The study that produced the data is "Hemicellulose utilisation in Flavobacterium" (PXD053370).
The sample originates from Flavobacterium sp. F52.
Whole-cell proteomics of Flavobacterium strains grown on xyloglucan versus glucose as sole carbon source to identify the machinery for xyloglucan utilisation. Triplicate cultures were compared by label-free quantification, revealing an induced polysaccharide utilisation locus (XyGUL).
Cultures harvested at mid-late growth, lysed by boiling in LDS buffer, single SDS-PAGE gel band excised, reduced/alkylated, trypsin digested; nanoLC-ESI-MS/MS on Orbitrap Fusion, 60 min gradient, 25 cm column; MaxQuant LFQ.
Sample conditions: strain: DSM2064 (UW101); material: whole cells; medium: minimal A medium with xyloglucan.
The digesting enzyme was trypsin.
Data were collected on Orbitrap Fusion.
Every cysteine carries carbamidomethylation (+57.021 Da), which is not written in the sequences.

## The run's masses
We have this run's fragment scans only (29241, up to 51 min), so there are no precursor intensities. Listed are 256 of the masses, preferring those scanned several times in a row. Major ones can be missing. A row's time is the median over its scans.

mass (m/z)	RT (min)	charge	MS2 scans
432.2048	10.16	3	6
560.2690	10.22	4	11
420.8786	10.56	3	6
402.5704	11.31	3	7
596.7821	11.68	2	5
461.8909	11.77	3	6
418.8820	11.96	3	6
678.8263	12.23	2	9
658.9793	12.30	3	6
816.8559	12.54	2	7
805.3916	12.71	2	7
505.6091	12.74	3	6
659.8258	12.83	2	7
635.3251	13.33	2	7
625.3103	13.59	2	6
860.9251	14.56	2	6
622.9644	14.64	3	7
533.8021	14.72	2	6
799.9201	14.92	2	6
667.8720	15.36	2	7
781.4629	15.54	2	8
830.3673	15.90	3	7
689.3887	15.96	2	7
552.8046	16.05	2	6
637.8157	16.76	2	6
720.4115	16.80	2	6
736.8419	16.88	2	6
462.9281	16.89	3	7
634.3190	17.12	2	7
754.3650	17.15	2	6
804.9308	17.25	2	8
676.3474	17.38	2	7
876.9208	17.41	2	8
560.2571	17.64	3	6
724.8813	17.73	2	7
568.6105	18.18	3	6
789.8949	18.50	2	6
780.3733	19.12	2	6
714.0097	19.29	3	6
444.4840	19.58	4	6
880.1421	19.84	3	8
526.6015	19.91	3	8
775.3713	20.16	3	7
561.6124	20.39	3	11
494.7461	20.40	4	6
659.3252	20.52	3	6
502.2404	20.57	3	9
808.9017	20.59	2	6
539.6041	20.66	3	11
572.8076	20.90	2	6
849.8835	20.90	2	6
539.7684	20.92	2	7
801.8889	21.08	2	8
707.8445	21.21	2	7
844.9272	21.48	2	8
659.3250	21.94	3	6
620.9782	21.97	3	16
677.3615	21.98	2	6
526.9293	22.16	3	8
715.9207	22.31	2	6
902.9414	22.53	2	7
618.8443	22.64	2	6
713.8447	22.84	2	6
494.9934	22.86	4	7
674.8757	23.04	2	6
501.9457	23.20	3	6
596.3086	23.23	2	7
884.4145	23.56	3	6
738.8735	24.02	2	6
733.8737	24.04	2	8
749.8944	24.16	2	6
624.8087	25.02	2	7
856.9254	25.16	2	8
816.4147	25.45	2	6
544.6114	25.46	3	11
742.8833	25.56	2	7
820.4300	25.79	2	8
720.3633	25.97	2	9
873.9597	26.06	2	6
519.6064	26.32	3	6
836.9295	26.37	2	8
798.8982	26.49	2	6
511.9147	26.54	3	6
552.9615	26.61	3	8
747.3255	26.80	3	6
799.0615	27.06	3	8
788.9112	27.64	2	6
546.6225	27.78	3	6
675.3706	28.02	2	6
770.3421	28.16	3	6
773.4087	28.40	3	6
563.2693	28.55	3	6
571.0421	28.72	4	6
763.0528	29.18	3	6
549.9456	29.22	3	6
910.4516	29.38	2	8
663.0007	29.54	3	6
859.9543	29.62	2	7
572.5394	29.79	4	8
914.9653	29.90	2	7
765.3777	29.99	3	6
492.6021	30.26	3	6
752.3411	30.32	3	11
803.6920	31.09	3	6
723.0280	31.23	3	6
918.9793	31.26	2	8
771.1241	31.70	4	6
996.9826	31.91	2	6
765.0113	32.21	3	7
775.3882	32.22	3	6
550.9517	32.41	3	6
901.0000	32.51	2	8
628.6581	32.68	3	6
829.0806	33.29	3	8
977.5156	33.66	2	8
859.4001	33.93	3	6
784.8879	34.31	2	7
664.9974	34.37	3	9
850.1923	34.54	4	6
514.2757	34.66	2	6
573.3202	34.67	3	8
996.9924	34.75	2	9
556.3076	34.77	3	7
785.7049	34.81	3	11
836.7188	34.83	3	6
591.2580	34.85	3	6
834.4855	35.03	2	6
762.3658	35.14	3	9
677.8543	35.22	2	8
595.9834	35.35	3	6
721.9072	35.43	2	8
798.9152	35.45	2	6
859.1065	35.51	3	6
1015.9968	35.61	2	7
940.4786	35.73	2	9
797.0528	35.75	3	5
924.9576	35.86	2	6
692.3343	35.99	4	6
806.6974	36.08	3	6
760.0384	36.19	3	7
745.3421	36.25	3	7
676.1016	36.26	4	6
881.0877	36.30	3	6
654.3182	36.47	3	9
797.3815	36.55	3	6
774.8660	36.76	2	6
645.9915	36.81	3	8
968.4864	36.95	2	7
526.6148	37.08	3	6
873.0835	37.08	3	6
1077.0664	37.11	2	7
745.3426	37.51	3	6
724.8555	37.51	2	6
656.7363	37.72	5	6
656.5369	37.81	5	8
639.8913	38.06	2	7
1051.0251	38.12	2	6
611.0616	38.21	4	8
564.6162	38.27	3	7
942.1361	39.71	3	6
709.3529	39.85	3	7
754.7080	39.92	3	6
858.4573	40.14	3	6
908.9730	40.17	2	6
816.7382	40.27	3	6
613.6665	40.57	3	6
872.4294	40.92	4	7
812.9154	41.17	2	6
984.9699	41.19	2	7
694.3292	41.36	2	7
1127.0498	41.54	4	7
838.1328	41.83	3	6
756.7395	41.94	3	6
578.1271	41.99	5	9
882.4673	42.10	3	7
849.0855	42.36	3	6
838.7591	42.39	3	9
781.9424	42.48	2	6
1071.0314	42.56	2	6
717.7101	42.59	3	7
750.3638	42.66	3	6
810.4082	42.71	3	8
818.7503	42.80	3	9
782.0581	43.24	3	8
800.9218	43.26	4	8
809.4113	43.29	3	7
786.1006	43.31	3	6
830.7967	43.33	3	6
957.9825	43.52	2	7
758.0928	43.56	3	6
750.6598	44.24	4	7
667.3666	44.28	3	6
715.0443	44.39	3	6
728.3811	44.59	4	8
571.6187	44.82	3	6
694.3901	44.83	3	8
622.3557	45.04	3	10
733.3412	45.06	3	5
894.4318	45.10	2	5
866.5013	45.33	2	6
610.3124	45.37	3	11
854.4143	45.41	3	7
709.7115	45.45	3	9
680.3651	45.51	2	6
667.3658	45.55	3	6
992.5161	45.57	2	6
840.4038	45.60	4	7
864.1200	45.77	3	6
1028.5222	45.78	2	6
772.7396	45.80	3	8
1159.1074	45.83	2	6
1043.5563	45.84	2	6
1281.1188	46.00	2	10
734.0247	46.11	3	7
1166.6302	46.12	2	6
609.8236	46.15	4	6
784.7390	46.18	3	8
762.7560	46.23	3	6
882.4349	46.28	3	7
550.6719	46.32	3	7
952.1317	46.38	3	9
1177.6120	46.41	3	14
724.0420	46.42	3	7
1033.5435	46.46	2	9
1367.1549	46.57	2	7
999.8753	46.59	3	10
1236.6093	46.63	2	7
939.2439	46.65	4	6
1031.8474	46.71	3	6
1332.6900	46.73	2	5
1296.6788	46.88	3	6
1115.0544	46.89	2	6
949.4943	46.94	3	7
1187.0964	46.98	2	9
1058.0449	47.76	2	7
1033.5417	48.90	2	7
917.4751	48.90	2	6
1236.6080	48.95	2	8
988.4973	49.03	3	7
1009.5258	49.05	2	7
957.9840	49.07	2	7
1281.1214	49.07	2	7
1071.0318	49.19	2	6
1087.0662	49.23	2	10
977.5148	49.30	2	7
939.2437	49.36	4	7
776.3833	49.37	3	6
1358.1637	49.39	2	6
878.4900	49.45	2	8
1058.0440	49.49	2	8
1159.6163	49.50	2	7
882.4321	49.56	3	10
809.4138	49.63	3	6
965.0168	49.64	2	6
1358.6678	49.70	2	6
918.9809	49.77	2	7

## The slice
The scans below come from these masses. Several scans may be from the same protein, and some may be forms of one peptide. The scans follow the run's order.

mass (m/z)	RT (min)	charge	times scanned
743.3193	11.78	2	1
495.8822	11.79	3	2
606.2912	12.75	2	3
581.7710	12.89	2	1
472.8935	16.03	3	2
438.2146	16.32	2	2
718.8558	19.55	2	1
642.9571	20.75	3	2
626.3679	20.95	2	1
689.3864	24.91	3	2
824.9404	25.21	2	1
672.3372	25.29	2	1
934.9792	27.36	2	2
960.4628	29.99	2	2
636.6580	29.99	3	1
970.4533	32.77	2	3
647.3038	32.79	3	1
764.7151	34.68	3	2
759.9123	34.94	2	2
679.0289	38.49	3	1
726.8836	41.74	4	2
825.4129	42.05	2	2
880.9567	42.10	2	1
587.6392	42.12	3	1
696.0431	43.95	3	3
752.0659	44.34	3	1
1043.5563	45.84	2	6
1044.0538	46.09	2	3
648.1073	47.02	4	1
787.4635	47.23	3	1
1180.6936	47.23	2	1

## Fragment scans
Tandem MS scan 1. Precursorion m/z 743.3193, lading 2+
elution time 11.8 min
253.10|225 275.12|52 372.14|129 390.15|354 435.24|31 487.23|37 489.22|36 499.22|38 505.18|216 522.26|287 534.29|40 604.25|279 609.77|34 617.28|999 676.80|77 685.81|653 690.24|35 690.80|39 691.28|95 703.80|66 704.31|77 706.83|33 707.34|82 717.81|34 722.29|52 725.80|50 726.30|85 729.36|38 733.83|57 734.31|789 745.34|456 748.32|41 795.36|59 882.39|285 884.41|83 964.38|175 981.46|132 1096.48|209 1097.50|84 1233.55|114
Peak labels:
617.28: y11++
734.31: prec-H2O++
685.81: y12++
390.15: b3
522.26: y4
882.39: y8
604.25: b5
253.10: b2
505.18: b4
1096.48: y10
964.38: b9
981.46: y9
372.14: b3-H2O
1233.55: y11
691.28: b6
676.80: y12-H2O++
795.36: y7
275.12: internal HH
489.22: internal HHDV
435.24: y3
Candidate: DHHDVSGTDSPYR - 99%
Protein: Urocanate hydratase (hutU, A0AAC9GGV1, Flavobacterium anhuiense)

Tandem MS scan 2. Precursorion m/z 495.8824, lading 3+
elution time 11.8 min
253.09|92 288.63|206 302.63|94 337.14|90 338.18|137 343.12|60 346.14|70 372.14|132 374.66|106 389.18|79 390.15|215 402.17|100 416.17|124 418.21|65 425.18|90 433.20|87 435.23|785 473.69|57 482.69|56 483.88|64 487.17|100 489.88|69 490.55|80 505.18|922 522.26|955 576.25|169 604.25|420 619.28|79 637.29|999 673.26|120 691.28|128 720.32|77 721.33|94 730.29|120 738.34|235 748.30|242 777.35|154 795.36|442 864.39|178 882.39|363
The same neutral mass as scan 1, in a different charge state and at about the same time. Shared peaks include that scan's b3, b4, b5, b6, y3, y4, y7 and y8.
Peak labels:
637.29: y5
522.26: y4
505.18: b4
435.23: y3
795.36: y7
604.25: b5
882.39: y8
748.30: b7
738.34: y6
390.15: b3
864.39: y8-H2O
576.25: a5
777.35: y7-H2O
338.18: y2
372.14: b3-H2O
691.28: b6
416.17: b8-H2O++
730.29: b7-H2O
673.26: b6-H2O
374.66: b7++
487.17: b4-H2O
302.63: b5++
253.09: b2
337.14: b6-H2O++
425.18: b8++
619.28: y5-H2O
389.18: y7-H2O++
720.32: y6-H2O
346.14: b6++
489.88: prec-H2O+++
418.21: y3-NH3
473.69: b9-H2O++
482.69: b9++
Candidate: DHHDVSGTDSPYR - 98%
Protein: Urocanate hydratase (hutU, A0AAC9GGV1, Flavobacterium anhuiense)

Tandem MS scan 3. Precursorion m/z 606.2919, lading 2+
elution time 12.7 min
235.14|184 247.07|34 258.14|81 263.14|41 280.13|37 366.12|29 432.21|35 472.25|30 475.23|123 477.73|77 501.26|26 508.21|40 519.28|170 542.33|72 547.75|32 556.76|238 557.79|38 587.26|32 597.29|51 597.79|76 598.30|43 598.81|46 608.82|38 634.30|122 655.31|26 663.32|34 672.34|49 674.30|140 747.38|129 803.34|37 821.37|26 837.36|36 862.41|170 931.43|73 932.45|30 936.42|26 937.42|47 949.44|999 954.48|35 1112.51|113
Peak labels:
949.44: y8
556.76: y9++
235.14: a2
519.28: y4
862.41: y7
747.38: y6
475.23: y8++
634.30: y5
1112.51: y9
258.14: y2-H2O
597.79: prec-NH3++
931.43: y8-H2O
597.29: prec-H2O++
263.14: b2
547.75: y9-H2O++
501.26: y4-H2O
936.42: b8
Candidate: VYSDLDKDEK - 99%
Protein: ABC transporter-like protein (metN_1, A0A1G5J628, Flavobacterium anhuiense)

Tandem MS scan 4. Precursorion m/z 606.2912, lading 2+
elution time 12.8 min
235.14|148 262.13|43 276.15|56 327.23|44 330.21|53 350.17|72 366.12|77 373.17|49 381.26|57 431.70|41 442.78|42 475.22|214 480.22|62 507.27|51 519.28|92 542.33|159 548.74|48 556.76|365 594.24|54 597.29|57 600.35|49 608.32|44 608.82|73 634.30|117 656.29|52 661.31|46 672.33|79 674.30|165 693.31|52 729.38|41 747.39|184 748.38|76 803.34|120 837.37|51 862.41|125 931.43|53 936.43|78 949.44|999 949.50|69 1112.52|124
Same precursor as scan 3 and at about the same time. Shared peaks include scan 3's y4, y5, y6, y7, y8, y8++, y9 and y9++.
Peak labels:
949.44: y8
556.76: y9++
475.22: y8++
747.39: y6
235.14: a2
862.41: y7
1112.52: y9
634.30: y5
519.28: y4
936.43: b8
350.17: b3
597.29: prec-H2O++
276.15: y2
931.43: y8-H2O
693.31: b6
373.17: y3-H2O
431.70: y7++
729.38: y6-H2O
Candidate: VYSDLDKDEK - 99%
Protein: ABC transporter-like protein (metN_1, A0A1G5J628, Flavobacterium anhuiense)

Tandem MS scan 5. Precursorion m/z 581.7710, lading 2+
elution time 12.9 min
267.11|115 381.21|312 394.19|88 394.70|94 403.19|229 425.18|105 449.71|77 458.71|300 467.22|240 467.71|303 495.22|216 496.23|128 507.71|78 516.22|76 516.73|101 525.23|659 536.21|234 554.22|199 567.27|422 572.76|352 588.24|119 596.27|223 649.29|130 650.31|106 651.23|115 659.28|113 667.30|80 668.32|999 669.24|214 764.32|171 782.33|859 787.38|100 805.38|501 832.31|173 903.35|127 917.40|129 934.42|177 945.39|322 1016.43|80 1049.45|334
Peak labels:
668.32: y6
782.33: b7
525.23: y9++
805.38: y7
567.27: y5
572.76: prec-H2O++
1049.45: y9
945.39: b8
381.21: y3
467.71: y8++
458.71: y8-H2O++
467.22: a4
403.19: y7++
596.27: b5
495.22: b4
934.42: y8
764.32: b7-H2O
649.29: b6-H2O
917.40: y8-NH3
650.31: y6-H2O
425.18: internal HTAD
787.38: y7-H2O
394.19: y7-H2O++
667.30: b6
1016.43: b9
516.22: y9-H2O++
Candidate: IDEHTADYAK - 99%
Protein: PpiC-type peptidyl-prolyl cis-trans isomerase (NU08_1189, A0A444W0T8, Flavobacterium anhuiense)

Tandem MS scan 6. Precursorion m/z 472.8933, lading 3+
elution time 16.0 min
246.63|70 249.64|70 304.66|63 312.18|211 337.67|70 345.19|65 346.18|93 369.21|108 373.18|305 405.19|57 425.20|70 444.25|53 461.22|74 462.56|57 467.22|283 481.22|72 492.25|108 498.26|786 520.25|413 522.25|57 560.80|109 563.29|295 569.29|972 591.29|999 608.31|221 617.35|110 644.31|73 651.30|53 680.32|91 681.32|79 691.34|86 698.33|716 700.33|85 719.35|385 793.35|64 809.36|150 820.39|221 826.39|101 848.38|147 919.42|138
Peak labels:
591.29: b5
569.29: y4
498.26: y3
698.33: y5
520.25: b4
719.35: b6
373.18: b3
563.29: a5
467.22: prec-NH3+++
820.39: a7
312.18: y2
809.36: y6-NH3
848.38: b7
919.42: b8
492.25: a4
826.39: y6
680.32: y5-H2O
681.32: y5-NH3
481.22: y3-NH3
249.64: y3++
345.19: a3
Candidate: SREFAQEAWHR - 99%

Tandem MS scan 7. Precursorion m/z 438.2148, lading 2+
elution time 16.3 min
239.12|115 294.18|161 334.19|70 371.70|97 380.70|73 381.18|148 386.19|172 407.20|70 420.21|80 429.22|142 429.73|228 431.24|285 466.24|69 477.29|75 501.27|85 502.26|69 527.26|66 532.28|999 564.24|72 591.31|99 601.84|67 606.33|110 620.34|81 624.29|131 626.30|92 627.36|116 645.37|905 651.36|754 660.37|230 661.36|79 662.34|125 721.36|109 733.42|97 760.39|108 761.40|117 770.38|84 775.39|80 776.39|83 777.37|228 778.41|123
Peak labels:
532.28: y4
645.37: y5
431.24: y3
294.18: y2
627.36: y5-H2O
760.39: y6
371.70: y6-H2O++
380.70: y6++
564.24: b5-H2O
Candidate: DDLTHFK - 99%

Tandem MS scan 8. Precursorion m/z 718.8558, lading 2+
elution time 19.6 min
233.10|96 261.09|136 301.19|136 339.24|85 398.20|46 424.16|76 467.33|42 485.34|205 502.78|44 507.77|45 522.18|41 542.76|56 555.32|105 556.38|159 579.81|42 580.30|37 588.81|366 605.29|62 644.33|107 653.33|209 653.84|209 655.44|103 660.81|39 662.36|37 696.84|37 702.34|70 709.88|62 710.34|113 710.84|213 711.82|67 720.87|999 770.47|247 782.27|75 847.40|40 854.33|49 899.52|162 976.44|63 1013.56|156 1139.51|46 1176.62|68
Peak labels:
588.81: y10++
770.47: y7
653.33: y11++
653.84: y11++ M+1
485.34: y4
899.52: y8
556.38: y5
1013.56: y9
261.09: b2
710.34: prec-NH3++
644.33: y11-H2O++
655.44: y6
233.10: a2
424.16: b3
782.27: b6
1176.62: y10
579.81: y10-H2O++
522.18: internal YNED
580.30: y10-NH3++
Candidate: MEYNEDVAPLKK - 99%

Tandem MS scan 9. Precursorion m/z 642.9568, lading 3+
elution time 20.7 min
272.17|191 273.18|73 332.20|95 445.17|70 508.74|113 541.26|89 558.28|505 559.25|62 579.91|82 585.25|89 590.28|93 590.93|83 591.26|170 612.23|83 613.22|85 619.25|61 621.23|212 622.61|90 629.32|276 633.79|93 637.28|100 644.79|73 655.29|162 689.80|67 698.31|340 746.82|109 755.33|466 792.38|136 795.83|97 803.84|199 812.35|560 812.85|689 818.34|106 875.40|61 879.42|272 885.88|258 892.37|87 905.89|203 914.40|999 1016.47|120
Peak labels:
914.40: y16++
812.85: y14++ M+1
812.35: y14++
558.28: y5
755.33: y13++
698.31: y12++
629.32: y6
879.42: y8
885.88: y15++
905.89: y16-NH3++
803.84: y14-NH3++
591.26: y15+++ M+1
792.38: y7
1016.47: y9
508.74: y9++
746.82: y13-NH3++
637.28: prec-NH3+++
590.28: y10++
541.26: y5-NH3
590.93: y15+++
445.17: internal NNSE
Candidate: VGFNNSEYHSYAPEANK - 99%

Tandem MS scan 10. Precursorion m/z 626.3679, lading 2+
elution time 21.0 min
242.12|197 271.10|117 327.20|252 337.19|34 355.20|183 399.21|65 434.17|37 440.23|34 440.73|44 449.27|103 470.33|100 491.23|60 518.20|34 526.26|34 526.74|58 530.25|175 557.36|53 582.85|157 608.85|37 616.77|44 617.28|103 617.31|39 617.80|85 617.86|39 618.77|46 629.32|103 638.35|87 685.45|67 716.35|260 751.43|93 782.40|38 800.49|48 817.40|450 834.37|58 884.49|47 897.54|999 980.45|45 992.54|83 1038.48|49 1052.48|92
Peak labels:
897.54: y8
327.20: a4
242.12: b3
355.20: b4
582.85: y11++
449.27: y8++
470.33: y4
638.35: internal PDKSPI
992.54: b10
685.45: y6
557.36: y5
800.49: y7
617.86: prec-NH3++
782.40: b8
440.23: b9++
337.19: b4-H2O
Candidate: SPGIPDKSPIIK - 99%

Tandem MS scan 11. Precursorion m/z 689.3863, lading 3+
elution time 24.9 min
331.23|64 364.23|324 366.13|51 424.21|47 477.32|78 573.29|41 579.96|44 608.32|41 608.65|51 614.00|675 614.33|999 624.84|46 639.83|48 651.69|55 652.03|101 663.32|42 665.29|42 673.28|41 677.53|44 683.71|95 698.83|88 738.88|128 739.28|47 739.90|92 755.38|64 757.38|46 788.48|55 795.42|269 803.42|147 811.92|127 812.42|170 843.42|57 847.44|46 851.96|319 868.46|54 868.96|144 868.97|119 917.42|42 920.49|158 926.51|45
Peak labels:
614.33: y17+++ M+1
614.00: y17+++
364.23: b3
851.96: y16++
795.42: y15++
812.42: b15++ M+1
920.49: y17++
738.88: y14++
811.92: b15++
652.03: y18+++ M+1
683.71: prec-NH3+++
477.32: b4
331.23: y3
788.48: y8
651.69: y18+++
868.46: b16++
639.83: b11++
624.84: y12++
Candidate: LLHIINNAHDHVSSALIAK - 90%

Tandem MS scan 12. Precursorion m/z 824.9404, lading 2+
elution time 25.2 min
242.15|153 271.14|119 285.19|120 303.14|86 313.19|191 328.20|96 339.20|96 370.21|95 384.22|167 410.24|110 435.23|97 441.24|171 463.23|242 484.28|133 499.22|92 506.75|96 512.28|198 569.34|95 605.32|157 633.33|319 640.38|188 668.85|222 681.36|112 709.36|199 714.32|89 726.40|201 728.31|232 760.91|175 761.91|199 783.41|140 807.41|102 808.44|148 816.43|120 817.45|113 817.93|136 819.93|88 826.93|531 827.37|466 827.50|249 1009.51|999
Peak labels:
1009.51: y8
633.33: y11++
668.85: y12++
512.28: b7
313.19: b4
640.38: b8
760.91: y14++
441.24: b6
384.22: b5
783.41: y6
484.28: a7
285.19: a4
816.43: prec-NH3++
328.20: internal AGAK
Candidate: AGALAGAKPEQAFYVR - 90%
Protein: Phage tail sheath protein FI-like protein (NU08_2698, A0A444VXP2, Flavobacterium anhuiense)

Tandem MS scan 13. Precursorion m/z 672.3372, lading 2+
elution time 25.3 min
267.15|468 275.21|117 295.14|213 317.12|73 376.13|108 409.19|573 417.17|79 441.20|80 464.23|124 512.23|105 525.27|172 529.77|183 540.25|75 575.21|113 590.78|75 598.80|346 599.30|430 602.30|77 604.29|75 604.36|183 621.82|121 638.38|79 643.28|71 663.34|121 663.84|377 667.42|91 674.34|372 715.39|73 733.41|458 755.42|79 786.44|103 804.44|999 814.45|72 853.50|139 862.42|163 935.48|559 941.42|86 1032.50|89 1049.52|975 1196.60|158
Peak labels:
804.44: y7
1049.52: y9
409.19: b3
935.48: y8
267.15: a2
733.41: y6
599.30: y10++ M+1
598.80: y10++
295.14: b2
604.36: y5
525.27: y9++
1196.60: y10
275.21: y2
786.44: y7-H2O
1032.50: y9-NH3
715.39: y6-H2O
Candidate: FFNMAEESIKK - 99%
Protein: Phage tail sheath protein FI-like protein (NU08_2698, A0A444VXP2, Flavobacterium anhuiense)

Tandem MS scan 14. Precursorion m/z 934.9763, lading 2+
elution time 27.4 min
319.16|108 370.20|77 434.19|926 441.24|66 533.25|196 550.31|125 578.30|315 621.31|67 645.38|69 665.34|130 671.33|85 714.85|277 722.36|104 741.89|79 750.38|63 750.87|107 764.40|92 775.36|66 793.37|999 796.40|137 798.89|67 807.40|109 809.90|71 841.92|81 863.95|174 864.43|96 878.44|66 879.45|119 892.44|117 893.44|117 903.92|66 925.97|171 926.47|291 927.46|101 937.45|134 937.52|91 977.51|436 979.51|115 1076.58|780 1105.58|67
Peak labels:
793.37: y7
434.19: y4
1076.58: b11
977.51: b10
578.30: b6
926.47: prec-NH3++
714.85: y13++
533.25: y5
863.95: y16++
925.97: prec-H2O++
665.34: b7
550.31: a6
892.44: y8
893.44: y8 M+1
807.40: y15++
319.16: y3
764.40: b8
798.89: y15-NH3++
441.24: b5
775.36: y7-H2O
878.44: b9
750.38: y14++
Candidate: AAINAHSVNVVPYVN(+0.98)GDK - 98%

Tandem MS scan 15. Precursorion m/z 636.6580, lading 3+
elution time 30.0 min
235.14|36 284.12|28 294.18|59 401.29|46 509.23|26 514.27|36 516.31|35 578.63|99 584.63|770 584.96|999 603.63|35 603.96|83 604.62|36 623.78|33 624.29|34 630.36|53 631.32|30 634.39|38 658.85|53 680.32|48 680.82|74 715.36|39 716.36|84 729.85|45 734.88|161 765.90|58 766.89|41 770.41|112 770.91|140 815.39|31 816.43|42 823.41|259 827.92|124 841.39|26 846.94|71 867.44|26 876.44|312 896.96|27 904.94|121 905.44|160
Peak labels:
823.41: y13++
905.44: y14++ M+1
904.94: y14++
716.36: y11++
765.90: y12++
658.85: y10++
630.36: y5
401.29: y3
816.43: y6
235.14: a2
516.31: y4
603.63: y14+++
Candidate: VYDVDKEKDWNDILR - 90%

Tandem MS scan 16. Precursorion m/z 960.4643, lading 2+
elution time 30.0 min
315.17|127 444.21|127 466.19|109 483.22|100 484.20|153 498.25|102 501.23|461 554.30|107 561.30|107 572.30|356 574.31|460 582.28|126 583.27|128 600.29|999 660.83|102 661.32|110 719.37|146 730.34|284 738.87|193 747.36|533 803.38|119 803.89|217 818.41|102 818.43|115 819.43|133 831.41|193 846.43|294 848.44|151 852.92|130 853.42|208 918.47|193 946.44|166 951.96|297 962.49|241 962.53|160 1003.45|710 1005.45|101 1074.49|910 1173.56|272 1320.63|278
Peak labels:
600.29: b6
1074.49: y10
1003.45: y9
747.36: b7
501.23: b5
574.31: y4
572.30: a6
951.96: prec-NH3++
846.43: b8
730.34: b7-NH3
1320.63: y12
1173.56: y11
803.89: y15++ M+1
853.42: y16++ M+1
738.87: y14++
831.41: y7
946.44: y8
484.20: b5-NH3
719.37: a7
852.92: y16++
583.27: b6-NH3
315.17: b3
444.21: b4
582.28: b6-H2O
803.38: y15++
660.83: y12++
483.22: b5-H2O
Candidate: TNVEGVFVAGDAADHVYR - 99%
Protein: Thioredoxin reductase (trxB, A0AAC9D0Q5, Flavobacterium anhuiense)

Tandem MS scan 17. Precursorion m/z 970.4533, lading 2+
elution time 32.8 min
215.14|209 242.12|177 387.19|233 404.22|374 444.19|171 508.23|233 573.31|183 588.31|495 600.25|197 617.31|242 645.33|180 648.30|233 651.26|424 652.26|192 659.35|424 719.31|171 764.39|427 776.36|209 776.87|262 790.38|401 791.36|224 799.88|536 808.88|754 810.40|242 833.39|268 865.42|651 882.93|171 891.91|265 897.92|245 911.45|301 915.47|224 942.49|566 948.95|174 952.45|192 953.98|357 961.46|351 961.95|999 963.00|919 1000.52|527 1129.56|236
Peak labels:
961.95: prec-NH3++
764.39: y6
651.26: b6
404.22: y3
961.46: prec-H2O++
911.45: y7
387.19: y3-NH3
645.33: y10++
719.31: b12++
Candidate: GTTEFDKSYFFNVQEK - 90%
Protein: DUF4374 domain-containing protein (SAMN02927916_4175, A0ABY0M261, Flavobacterium anhuiense)

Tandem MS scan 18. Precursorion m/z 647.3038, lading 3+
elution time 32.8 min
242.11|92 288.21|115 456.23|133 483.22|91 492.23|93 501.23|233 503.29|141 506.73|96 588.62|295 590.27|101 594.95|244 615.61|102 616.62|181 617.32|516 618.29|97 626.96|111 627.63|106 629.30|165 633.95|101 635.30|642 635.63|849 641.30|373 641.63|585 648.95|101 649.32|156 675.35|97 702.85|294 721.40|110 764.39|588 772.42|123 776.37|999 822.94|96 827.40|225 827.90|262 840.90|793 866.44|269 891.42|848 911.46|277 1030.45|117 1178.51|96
Peak labels:
776.37: y12++
891.42: y14++
840.90: y13++
764.39: y6
641.63: prec-NH3+++
617.32: y5
641.30: prec-H2O+++
702.85: y11++
911.46: y7
503.29: y4
456.23: y7++
242.11: b3-H2O
Candidate: GTTEFDKSYFFNVQEK - 99%
Protein: DUF4374 domain-containing protein (SAMN02927916_4175, A0ABY0M261, Flavobacterium anhuiense)

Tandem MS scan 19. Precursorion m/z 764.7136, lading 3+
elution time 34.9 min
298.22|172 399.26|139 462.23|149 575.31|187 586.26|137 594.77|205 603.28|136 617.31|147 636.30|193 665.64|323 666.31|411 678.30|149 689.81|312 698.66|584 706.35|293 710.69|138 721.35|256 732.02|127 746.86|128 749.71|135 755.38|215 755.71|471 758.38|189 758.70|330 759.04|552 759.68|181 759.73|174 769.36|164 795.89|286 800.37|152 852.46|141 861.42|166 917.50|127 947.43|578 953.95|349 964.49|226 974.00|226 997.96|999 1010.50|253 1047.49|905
Peak labels:
997.96: y17++
1047.49: y18++
698.66: y18+++
947.43: y16++
759.04: prec-NH3+++
758.70: prec-H2O+++
665.64: y17+++
689.81: y11++
795.89: y13++
298.22: b3
861.42: y14++
462.23: y3
399.26: b4
Candidate: VVVTN(+0.98)GMVIPNYSKPDDWEK - 80%
Protein: Urocanate hydratase (hutU, A0AAC9GGV1, Flavobacterium anhuiense), if the peptide is right

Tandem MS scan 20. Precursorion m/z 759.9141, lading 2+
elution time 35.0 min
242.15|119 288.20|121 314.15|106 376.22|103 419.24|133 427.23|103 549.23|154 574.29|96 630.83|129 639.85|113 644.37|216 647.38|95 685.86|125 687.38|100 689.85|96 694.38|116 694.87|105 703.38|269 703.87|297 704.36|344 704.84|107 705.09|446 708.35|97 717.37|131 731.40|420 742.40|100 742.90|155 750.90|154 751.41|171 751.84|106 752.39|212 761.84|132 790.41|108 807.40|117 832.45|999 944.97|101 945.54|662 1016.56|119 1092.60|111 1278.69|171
Peak labels:
832.45: y7
945.54: y8
731.40: y6
703.38: y12++
644.37: y5
751.41: prec-NH3++
630.83: y11-NH3++
288.20: y2
242.15: b2
1092.60: y9
694.87: y12-NH3++
427.23: b4
687.38: b6
574.29: b5
Candidate: LQGQFITSQIDIR - 99%

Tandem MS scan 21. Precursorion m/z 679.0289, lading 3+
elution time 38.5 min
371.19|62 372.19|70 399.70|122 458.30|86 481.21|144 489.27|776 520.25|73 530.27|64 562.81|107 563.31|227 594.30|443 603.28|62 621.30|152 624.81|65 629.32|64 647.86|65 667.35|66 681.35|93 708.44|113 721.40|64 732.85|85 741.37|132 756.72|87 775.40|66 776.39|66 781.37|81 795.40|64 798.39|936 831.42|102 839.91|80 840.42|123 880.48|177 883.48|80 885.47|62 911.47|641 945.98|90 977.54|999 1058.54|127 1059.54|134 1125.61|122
Peak labels:
977.54: y9
798.39: b7
489.27: y9++
911.47: b8
594.30: b5
880.48: y8
621.30: internal PGDHIT
481.21: b4
1059.54: b9 M+1
741.37: b6
1058.54: b9
399.70: b7++
708.44: y6
562.81: y10++
458.30: y4
732.85: b13++
839.91: b15++
883.48: a8
520.25: internal PGDHI
647.86: y12++
721.40: y13++
371.19: b6++
885.47: y16++
Candidate: HQSQLFGLFPGDHITPLK - 99%

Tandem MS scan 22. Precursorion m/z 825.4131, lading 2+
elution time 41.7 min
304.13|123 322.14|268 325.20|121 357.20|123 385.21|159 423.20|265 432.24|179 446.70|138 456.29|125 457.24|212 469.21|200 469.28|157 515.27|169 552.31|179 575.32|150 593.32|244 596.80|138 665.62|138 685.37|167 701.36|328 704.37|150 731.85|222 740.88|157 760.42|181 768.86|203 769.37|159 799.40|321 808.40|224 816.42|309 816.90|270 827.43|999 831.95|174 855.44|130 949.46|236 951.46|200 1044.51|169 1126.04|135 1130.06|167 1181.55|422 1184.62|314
Peak labels:
1181.55: y11
701.36: b7
816.42: prec-H2O++
816.90: prec-NH3++
423.20: y8-NH3++
949.46: y9
731.85: y14-NH3++
768.86: y15++
432.24: y4
552.31: b6-H2O
469.28: b5
Candidate: IGLGQTMSAMDILDGK - 90%
Protein: Phage tail sheath protein FI-like protein (NU08_2698, A0A444VXP2, Flavobacterium anhuiense)

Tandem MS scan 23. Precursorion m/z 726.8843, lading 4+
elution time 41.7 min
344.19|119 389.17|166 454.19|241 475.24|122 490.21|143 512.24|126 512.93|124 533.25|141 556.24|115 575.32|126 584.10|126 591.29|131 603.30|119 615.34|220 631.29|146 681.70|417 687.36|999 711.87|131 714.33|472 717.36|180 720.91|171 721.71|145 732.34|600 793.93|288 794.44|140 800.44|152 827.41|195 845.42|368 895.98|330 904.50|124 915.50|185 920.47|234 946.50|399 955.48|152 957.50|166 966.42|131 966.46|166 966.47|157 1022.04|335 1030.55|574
Peak labels:
687.36: y19+++
732.34: b7
1030.55: y19++
714.33: b7-H2O
946.50: y17++
845.42: b8
895.98: y16++
793.93: y14++
827.41: b8-H2O
389.17: b4
490.21: b5
603.30: b6
Candidate: TTGETIEIPATGFFVAIGHKPNTDIFK - 85%
Protein: Thioredoxin reductase (trxB, A0AAC9D0Q5, Flavobacterium anhuiense)

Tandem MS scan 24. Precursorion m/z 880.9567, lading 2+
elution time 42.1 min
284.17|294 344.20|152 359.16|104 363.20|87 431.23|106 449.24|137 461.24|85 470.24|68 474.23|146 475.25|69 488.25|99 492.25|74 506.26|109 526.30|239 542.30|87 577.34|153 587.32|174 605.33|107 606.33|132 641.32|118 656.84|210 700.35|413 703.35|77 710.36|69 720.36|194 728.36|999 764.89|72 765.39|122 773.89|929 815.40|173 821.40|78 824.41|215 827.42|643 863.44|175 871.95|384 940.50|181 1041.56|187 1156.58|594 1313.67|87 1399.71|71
Peak labels:
728.36: y6
773.89: y14++
827.42: y7
1156.58: y10
700.35: y13++
871.95: prec-H2O++
284.17: y2
526.30: y4
824.41: y15++
656.84: y12++
720.36: b7
1041.56: y9
940.50: y8
587.32: b6-H2O
815.40: y15-H2O++
577.34: a6
344.20: b3-H2O
449.24: b4
765.39: y14-NH3++
641.32: y5
506.26: b5
605.33: b6
431.23: b4-H2O
359.16: internal SGVD
488.25: b5-H2O
821.40: b8
764.89: y14-H2O++
1399.71: y13
Candidate: LTFSGVDTLVSDLEHK - 99%

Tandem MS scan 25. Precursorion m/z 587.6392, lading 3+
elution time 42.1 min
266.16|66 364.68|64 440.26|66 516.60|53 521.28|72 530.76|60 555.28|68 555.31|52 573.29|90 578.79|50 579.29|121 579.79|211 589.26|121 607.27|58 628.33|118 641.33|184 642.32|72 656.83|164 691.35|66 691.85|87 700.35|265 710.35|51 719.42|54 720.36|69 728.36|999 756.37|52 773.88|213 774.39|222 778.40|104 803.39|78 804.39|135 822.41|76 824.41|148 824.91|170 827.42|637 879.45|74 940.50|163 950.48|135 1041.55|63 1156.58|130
The same neutral mass as scan 24, in a different charge state and at about the same time. Shared peaks include scan 24's y7, y8, y9, y10, y12++, y13++, y14++ and y15++.
Peak labels:
728.36: y6
827.42: y7
700.35: y13++
774.39: y14++ M+1
773.88: y14++
641.33: y5
824.91: y15++ M+1
656.83: y12++
940.50: y8
824.41: y15++
1156.58: y10
628.33: y11++
691.85: y13-NH3++
803.39: b8-H2O
521.28: y9++
720.36: b7
266.16: y2-H2O
691.35: y13-H2O++
364.68: y6++
1041.55: y9
710.35: y6-H2O
578.79: y10++
Candidate: LTFSGVDTLVSDLEHK - 99%

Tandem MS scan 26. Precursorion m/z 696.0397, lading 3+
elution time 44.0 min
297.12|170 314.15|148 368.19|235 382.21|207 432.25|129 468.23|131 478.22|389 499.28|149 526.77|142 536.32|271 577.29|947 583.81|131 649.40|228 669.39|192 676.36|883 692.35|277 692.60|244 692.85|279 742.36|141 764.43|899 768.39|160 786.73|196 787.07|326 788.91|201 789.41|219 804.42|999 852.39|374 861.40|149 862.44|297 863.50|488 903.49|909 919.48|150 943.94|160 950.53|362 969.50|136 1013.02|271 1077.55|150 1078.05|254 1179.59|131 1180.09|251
Peak labels:
804.42: y7
577.29: y5
903.49: y8
676.36: y6
478.22: y4
368.19: b4-H2O
669.39: b7
499.28: b5
Candidate: NASILGLGEQSIVQVVTDSR - 90%
Likely interfering peptide: QANIGFESTLFHDFNLSVDLFNKK, 4+, precursor 696.85. Ions: y4 536.32, y5 649.40, y6 764.43, y7 863.50, y8 950.53

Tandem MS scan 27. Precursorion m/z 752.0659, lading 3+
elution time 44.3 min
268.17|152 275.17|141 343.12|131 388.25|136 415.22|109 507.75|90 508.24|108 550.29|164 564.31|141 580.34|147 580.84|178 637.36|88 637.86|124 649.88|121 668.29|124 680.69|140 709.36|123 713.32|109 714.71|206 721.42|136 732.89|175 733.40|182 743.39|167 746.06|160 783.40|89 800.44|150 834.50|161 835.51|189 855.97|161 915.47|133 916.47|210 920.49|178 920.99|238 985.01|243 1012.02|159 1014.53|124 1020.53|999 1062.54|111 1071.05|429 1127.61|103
Peak labels:
1020.53: y17++
1071.05: y18++
985.01: y16++
920.99: y15++ M+1
733.40: y12++ M+1
920.49: y15++
732.89: y12++
855.97: y14++
746.06: prec-H2O+++
1012.02: y17-NH3++
268.17: b3-H2O
800.44: y6
275.17: y2
564.31: y9++
680.69: y17+++
388.25: y3
915.47: y7
1014.53: y8
1062.54: y18-NH3++
415.22: b4
1127.61: y9
507.75: b9++
783.40: y6-NH3
Candidate: LTAEEFVHSILVDQFHIQK - 99%

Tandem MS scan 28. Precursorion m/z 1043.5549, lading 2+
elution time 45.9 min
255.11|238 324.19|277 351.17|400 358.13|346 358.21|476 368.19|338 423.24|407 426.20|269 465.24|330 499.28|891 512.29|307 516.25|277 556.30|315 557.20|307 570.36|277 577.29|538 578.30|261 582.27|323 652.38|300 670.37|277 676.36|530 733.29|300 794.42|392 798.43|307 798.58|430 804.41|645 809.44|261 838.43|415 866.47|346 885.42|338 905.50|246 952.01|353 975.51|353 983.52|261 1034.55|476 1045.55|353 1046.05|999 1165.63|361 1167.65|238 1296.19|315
Same neutral mass as scan 26, in a different charge state, but 2 min later. The peaks in common include scan 26's b5, y5, y6 and y7.
Peak labels:
499.28: b5
804.41: y7
577.29: y5
676.36: y6
1034.55: prec-H2O++
838.43: b9-NH3
794.42: y15++
1165.63: b12-H2O
368.19: b4-H2O
556.30: b6
652.38: b7-NH3
983.52: b10
255.11: b3-H2O
Candidate: NASILGLGEQSIVQVVTDSR - 90%

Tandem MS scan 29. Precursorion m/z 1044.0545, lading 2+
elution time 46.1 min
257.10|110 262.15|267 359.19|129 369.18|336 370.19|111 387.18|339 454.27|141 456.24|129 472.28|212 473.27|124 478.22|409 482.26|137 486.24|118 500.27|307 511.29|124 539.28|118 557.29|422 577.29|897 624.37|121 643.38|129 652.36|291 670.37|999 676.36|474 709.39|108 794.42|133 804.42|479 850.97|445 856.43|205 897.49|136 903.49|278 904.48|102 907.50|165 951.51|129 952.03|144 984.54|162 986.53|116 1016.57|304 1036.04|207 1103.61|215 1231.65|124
Relative to scan 26, this peptide measures about 1.00 Da heavier. Recurring here: scan 26's y4, y5, y6, y7 and y8. Shifted by that mass: that scan's b5 to 500.27, b7 to 670.37.
Peak labels:
670.37: b7
577.29: y5
804.42: y7
676.36: y6
850.97: y16++
557.29: b6
478.22: y4
387.18: b4
369.18: b4-H2O
500.27: b5
1016.57: y9
652.36: b7-H2O
903.49: y8
262.15: y2
1103.61: y10
856.43: b9
907.50: y17++
482.26: b5-H2O
794.42: y15++
1231.65: y11
539.28: b6-H2O
986.53: y19++
709.39: b8-H2O
Candidate: N(+0.98)ASILGLGEQSIVQVVTDSR - 99%

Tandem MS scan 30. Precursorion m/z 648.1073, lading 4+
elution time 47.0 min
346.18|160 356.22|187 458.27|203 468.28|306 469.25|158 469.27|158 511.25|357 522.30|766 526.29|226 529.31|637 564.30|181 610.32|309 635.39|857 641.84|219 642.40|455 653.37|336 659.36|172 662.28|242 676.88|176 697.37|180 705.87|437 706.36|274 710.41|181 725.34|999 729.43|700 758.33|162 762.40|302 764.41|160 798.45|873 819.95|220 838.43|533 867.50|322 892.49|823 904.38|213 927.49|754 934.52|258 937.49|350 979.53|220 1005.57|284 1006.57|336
Peak labels:
892.49: y8
729.43: y7
529.31: y5
642.40: y6
458.27: y4
356.22: y7-H2O++
Candidate: AIDMIKSDLGQVDLVVYSLASPVR - 60%
Protein: a variant or close relative of Enoyl-[acyl-carrier-protein] reductase [NADH] (fabV, A0AAC9D6F0, Flavobacterium anhuiense), if the peptide is right
Likely interfering peptide: NQFAEANAGLEYLFSLR, 3+, precursor 648.32. Ions: y4 522.30, y5 635.39, y6 798.45, y7 927.49

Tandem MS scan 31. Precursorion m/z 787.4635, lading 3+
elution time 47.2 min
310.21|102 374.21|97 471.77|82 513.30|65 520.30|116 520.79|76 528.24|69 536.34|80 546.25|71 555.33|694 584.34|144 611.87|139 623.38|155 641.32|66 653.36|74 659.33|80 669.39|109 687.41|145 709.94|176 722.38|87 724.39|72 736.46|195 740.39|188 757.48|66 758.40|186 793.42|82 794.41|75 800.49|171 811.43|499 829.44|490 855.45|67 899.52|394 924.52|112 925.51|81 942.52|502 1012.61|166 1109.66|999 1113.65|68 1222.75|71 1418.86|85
Peak labels:
1109.66: y9
555.33: y9++
942.52: b10
811.43: b9-H2O
829.44: b9
899.52: y7
736.46: y6
740.39: b8-H2O
758.40: b8
709.94: y12++
1012.61: y8
623.38: y5
687.41: internal PLYISL
584.34: b6
611.87: y10++
924.52: b10-H2O
310.21: internal IPV
374.21: internal PLY
1418.86: y12
925.51: b10-NH3
536.34: y4
653.36: b7-H2O
1222.75: y10
757.48: y13-H2O++
513.30: b5
Candidate: ALVTQASSAIPVIPLYISLLYK - 99%
Protein: Enoyl-[acyl-carrier-protein] reductase [NADH] (fabV, A0AAC9D6F0, Flavobacterium anhuiense)

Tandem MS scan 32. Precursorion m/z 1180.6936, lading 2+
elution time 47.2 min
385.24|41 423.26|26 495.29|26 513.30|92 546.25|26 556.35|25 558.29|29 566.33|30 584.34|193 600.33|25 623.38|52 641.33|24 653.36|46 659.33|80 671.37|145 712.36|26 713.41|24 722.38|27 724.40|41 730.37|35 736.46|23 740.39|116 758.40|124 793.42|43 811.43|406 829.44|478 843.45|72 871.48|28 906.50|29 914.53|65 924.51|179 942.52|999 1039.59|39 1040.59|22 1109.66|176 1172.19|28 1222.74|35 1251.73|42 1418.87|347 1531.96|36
Same neutral mass as scan 31, in a different charge state and at about the same time. The peaks in common include that scan's b8, b9, b10, y5, y6, y9, y10 and y12.
Peak labels:
942.52: b10
829.44: b9
811.43: b9-H2O
1418.87: y12
584.34: b6
924.51: b10-H2O
1109.66: y9
671.37: b7
758.40: b8
740.39: b8-H2O
513.30: b5
914.53: a10
623.38: y5
653.36: b7-H2O
1251.73: b13
385.24: b4
1531.96: y13
1222.74: y10
566.33: b6-H2O
1172.19: prec-NH3++
423.26: y3
495.29: b5-H2O
556.35: a6
736.46: y6
Candidate: ALVTQASSAIPVIPLYISLLYK - 99%
Protein: Enoyl-[acyl-carrier-protein] reductase [NADH] (fabV, A0AAC9D6F0, Flavobacterium anhuiense)

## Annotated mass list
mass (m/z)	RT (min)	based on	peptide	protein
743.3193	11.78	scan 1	DHHDVSGTDSPYR	hutU
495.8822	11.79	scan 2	DHHDVSGTDSPYR	hutU
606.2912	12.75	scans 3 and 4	VYSDLDKDEK	ABC transporter-like protein (A0A1G5J628)
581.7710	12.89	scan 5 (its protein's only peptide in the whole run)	IDEHTADYAK	PpiC-type peptidyl-prolyl cis-trans isomerase (A0A444W0T8) (rests on one peptide)
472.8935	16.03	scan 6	SREFAQEAWHR	-
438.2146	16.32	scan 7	DDLTHFK	-
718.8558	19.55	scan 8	MEYNEDVAPLKK	-
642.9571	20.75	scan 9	VGFNNSEYHSYAPEANK	-
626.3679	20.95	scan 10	SPGIPDKSPIIK	-
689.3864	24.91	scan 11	LLHIINNAHDHVSSALIAK	-
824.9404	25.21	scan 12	AGALAGAKPEQAFYVR	Phage tail sheath protein FI-like protein (A0A444VXP2)
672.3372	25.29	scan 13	FFNMAEESIKK	Phage tail sheath protein FI-like protein (A0A444VXP2)
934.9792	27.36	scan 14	AAINAHSVNVVPYVN(+0.98)GDK	-
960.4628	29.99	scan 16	TNVEGVFVAGDAADHVYR	trxB
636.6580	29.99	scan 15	VYDVDKEKDWNDILR	-
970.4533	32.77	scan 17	GTTEFDKSYFFNVQEK	DUF4374 domain-containing protein (A0ABY0M261)
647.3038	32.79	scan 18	GTTEFDKSYFFNVQEK	DUF4374 domain-containing protein (A0ABY0M261)
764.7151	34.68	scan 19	VVVTN(+0.98)GMVIPNYSKPDDWEK (uncertain)	hutU, if the peptide is right
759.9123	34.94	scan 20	LQGQFITSQIDIR	-
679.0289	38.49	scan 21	HQSQLFGLFPGDHITPLK	-
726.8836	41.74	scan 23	TTGETIEIPATGFFVAIGHKPNTDIFK	trxB
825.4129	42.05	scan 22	IGLGQTMSAMDILDGK	Phage tail sheath protein FI-like protein (A0A444VXP2)
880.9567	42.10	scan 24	LTFSGVDTLVSDLEHK	-
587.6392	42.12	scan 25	LTFSGVDTLVSDLEHK	-
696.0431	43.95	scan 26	NASILGLGEQSIVQVVTDSR	-
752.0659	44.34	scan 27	LTAEEFVHSILVDQFHIQK	-
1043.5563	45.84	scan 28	NASILGLGEQSIVQVVTDSR	-
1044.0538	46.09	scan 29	N(+0.98)ASILGLGEQSIVQVVTDSR	-
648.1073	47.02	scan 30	AIDMIKSDLGQVDLVVYSLASPVR (uncertain)	a variant or close relative of fabV, if the peptide is right
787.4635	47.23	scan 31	ALVTQASSAIPVIPLYISLLYK	fabV
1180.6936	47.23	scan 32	ALVTQASSAIPVIPLYISLLYK	fabV

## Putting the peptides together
- Scans 12, 13 and 22: 3 peptides of Phage tail sheath protein FI-like protein (NU08_2698, A0A444VXP2, Flavobacterium anhuiense). These scans cover residues 600-610 and 642-673 of its 700 residues.
- Scans 16 and 23: 2 peptides of Thioredoxin reductase (trxB, A0AAC9D0Q5, Flavobacterium anhuiense). These scans cover residues 228-254 and 274-291 of its 315 residues.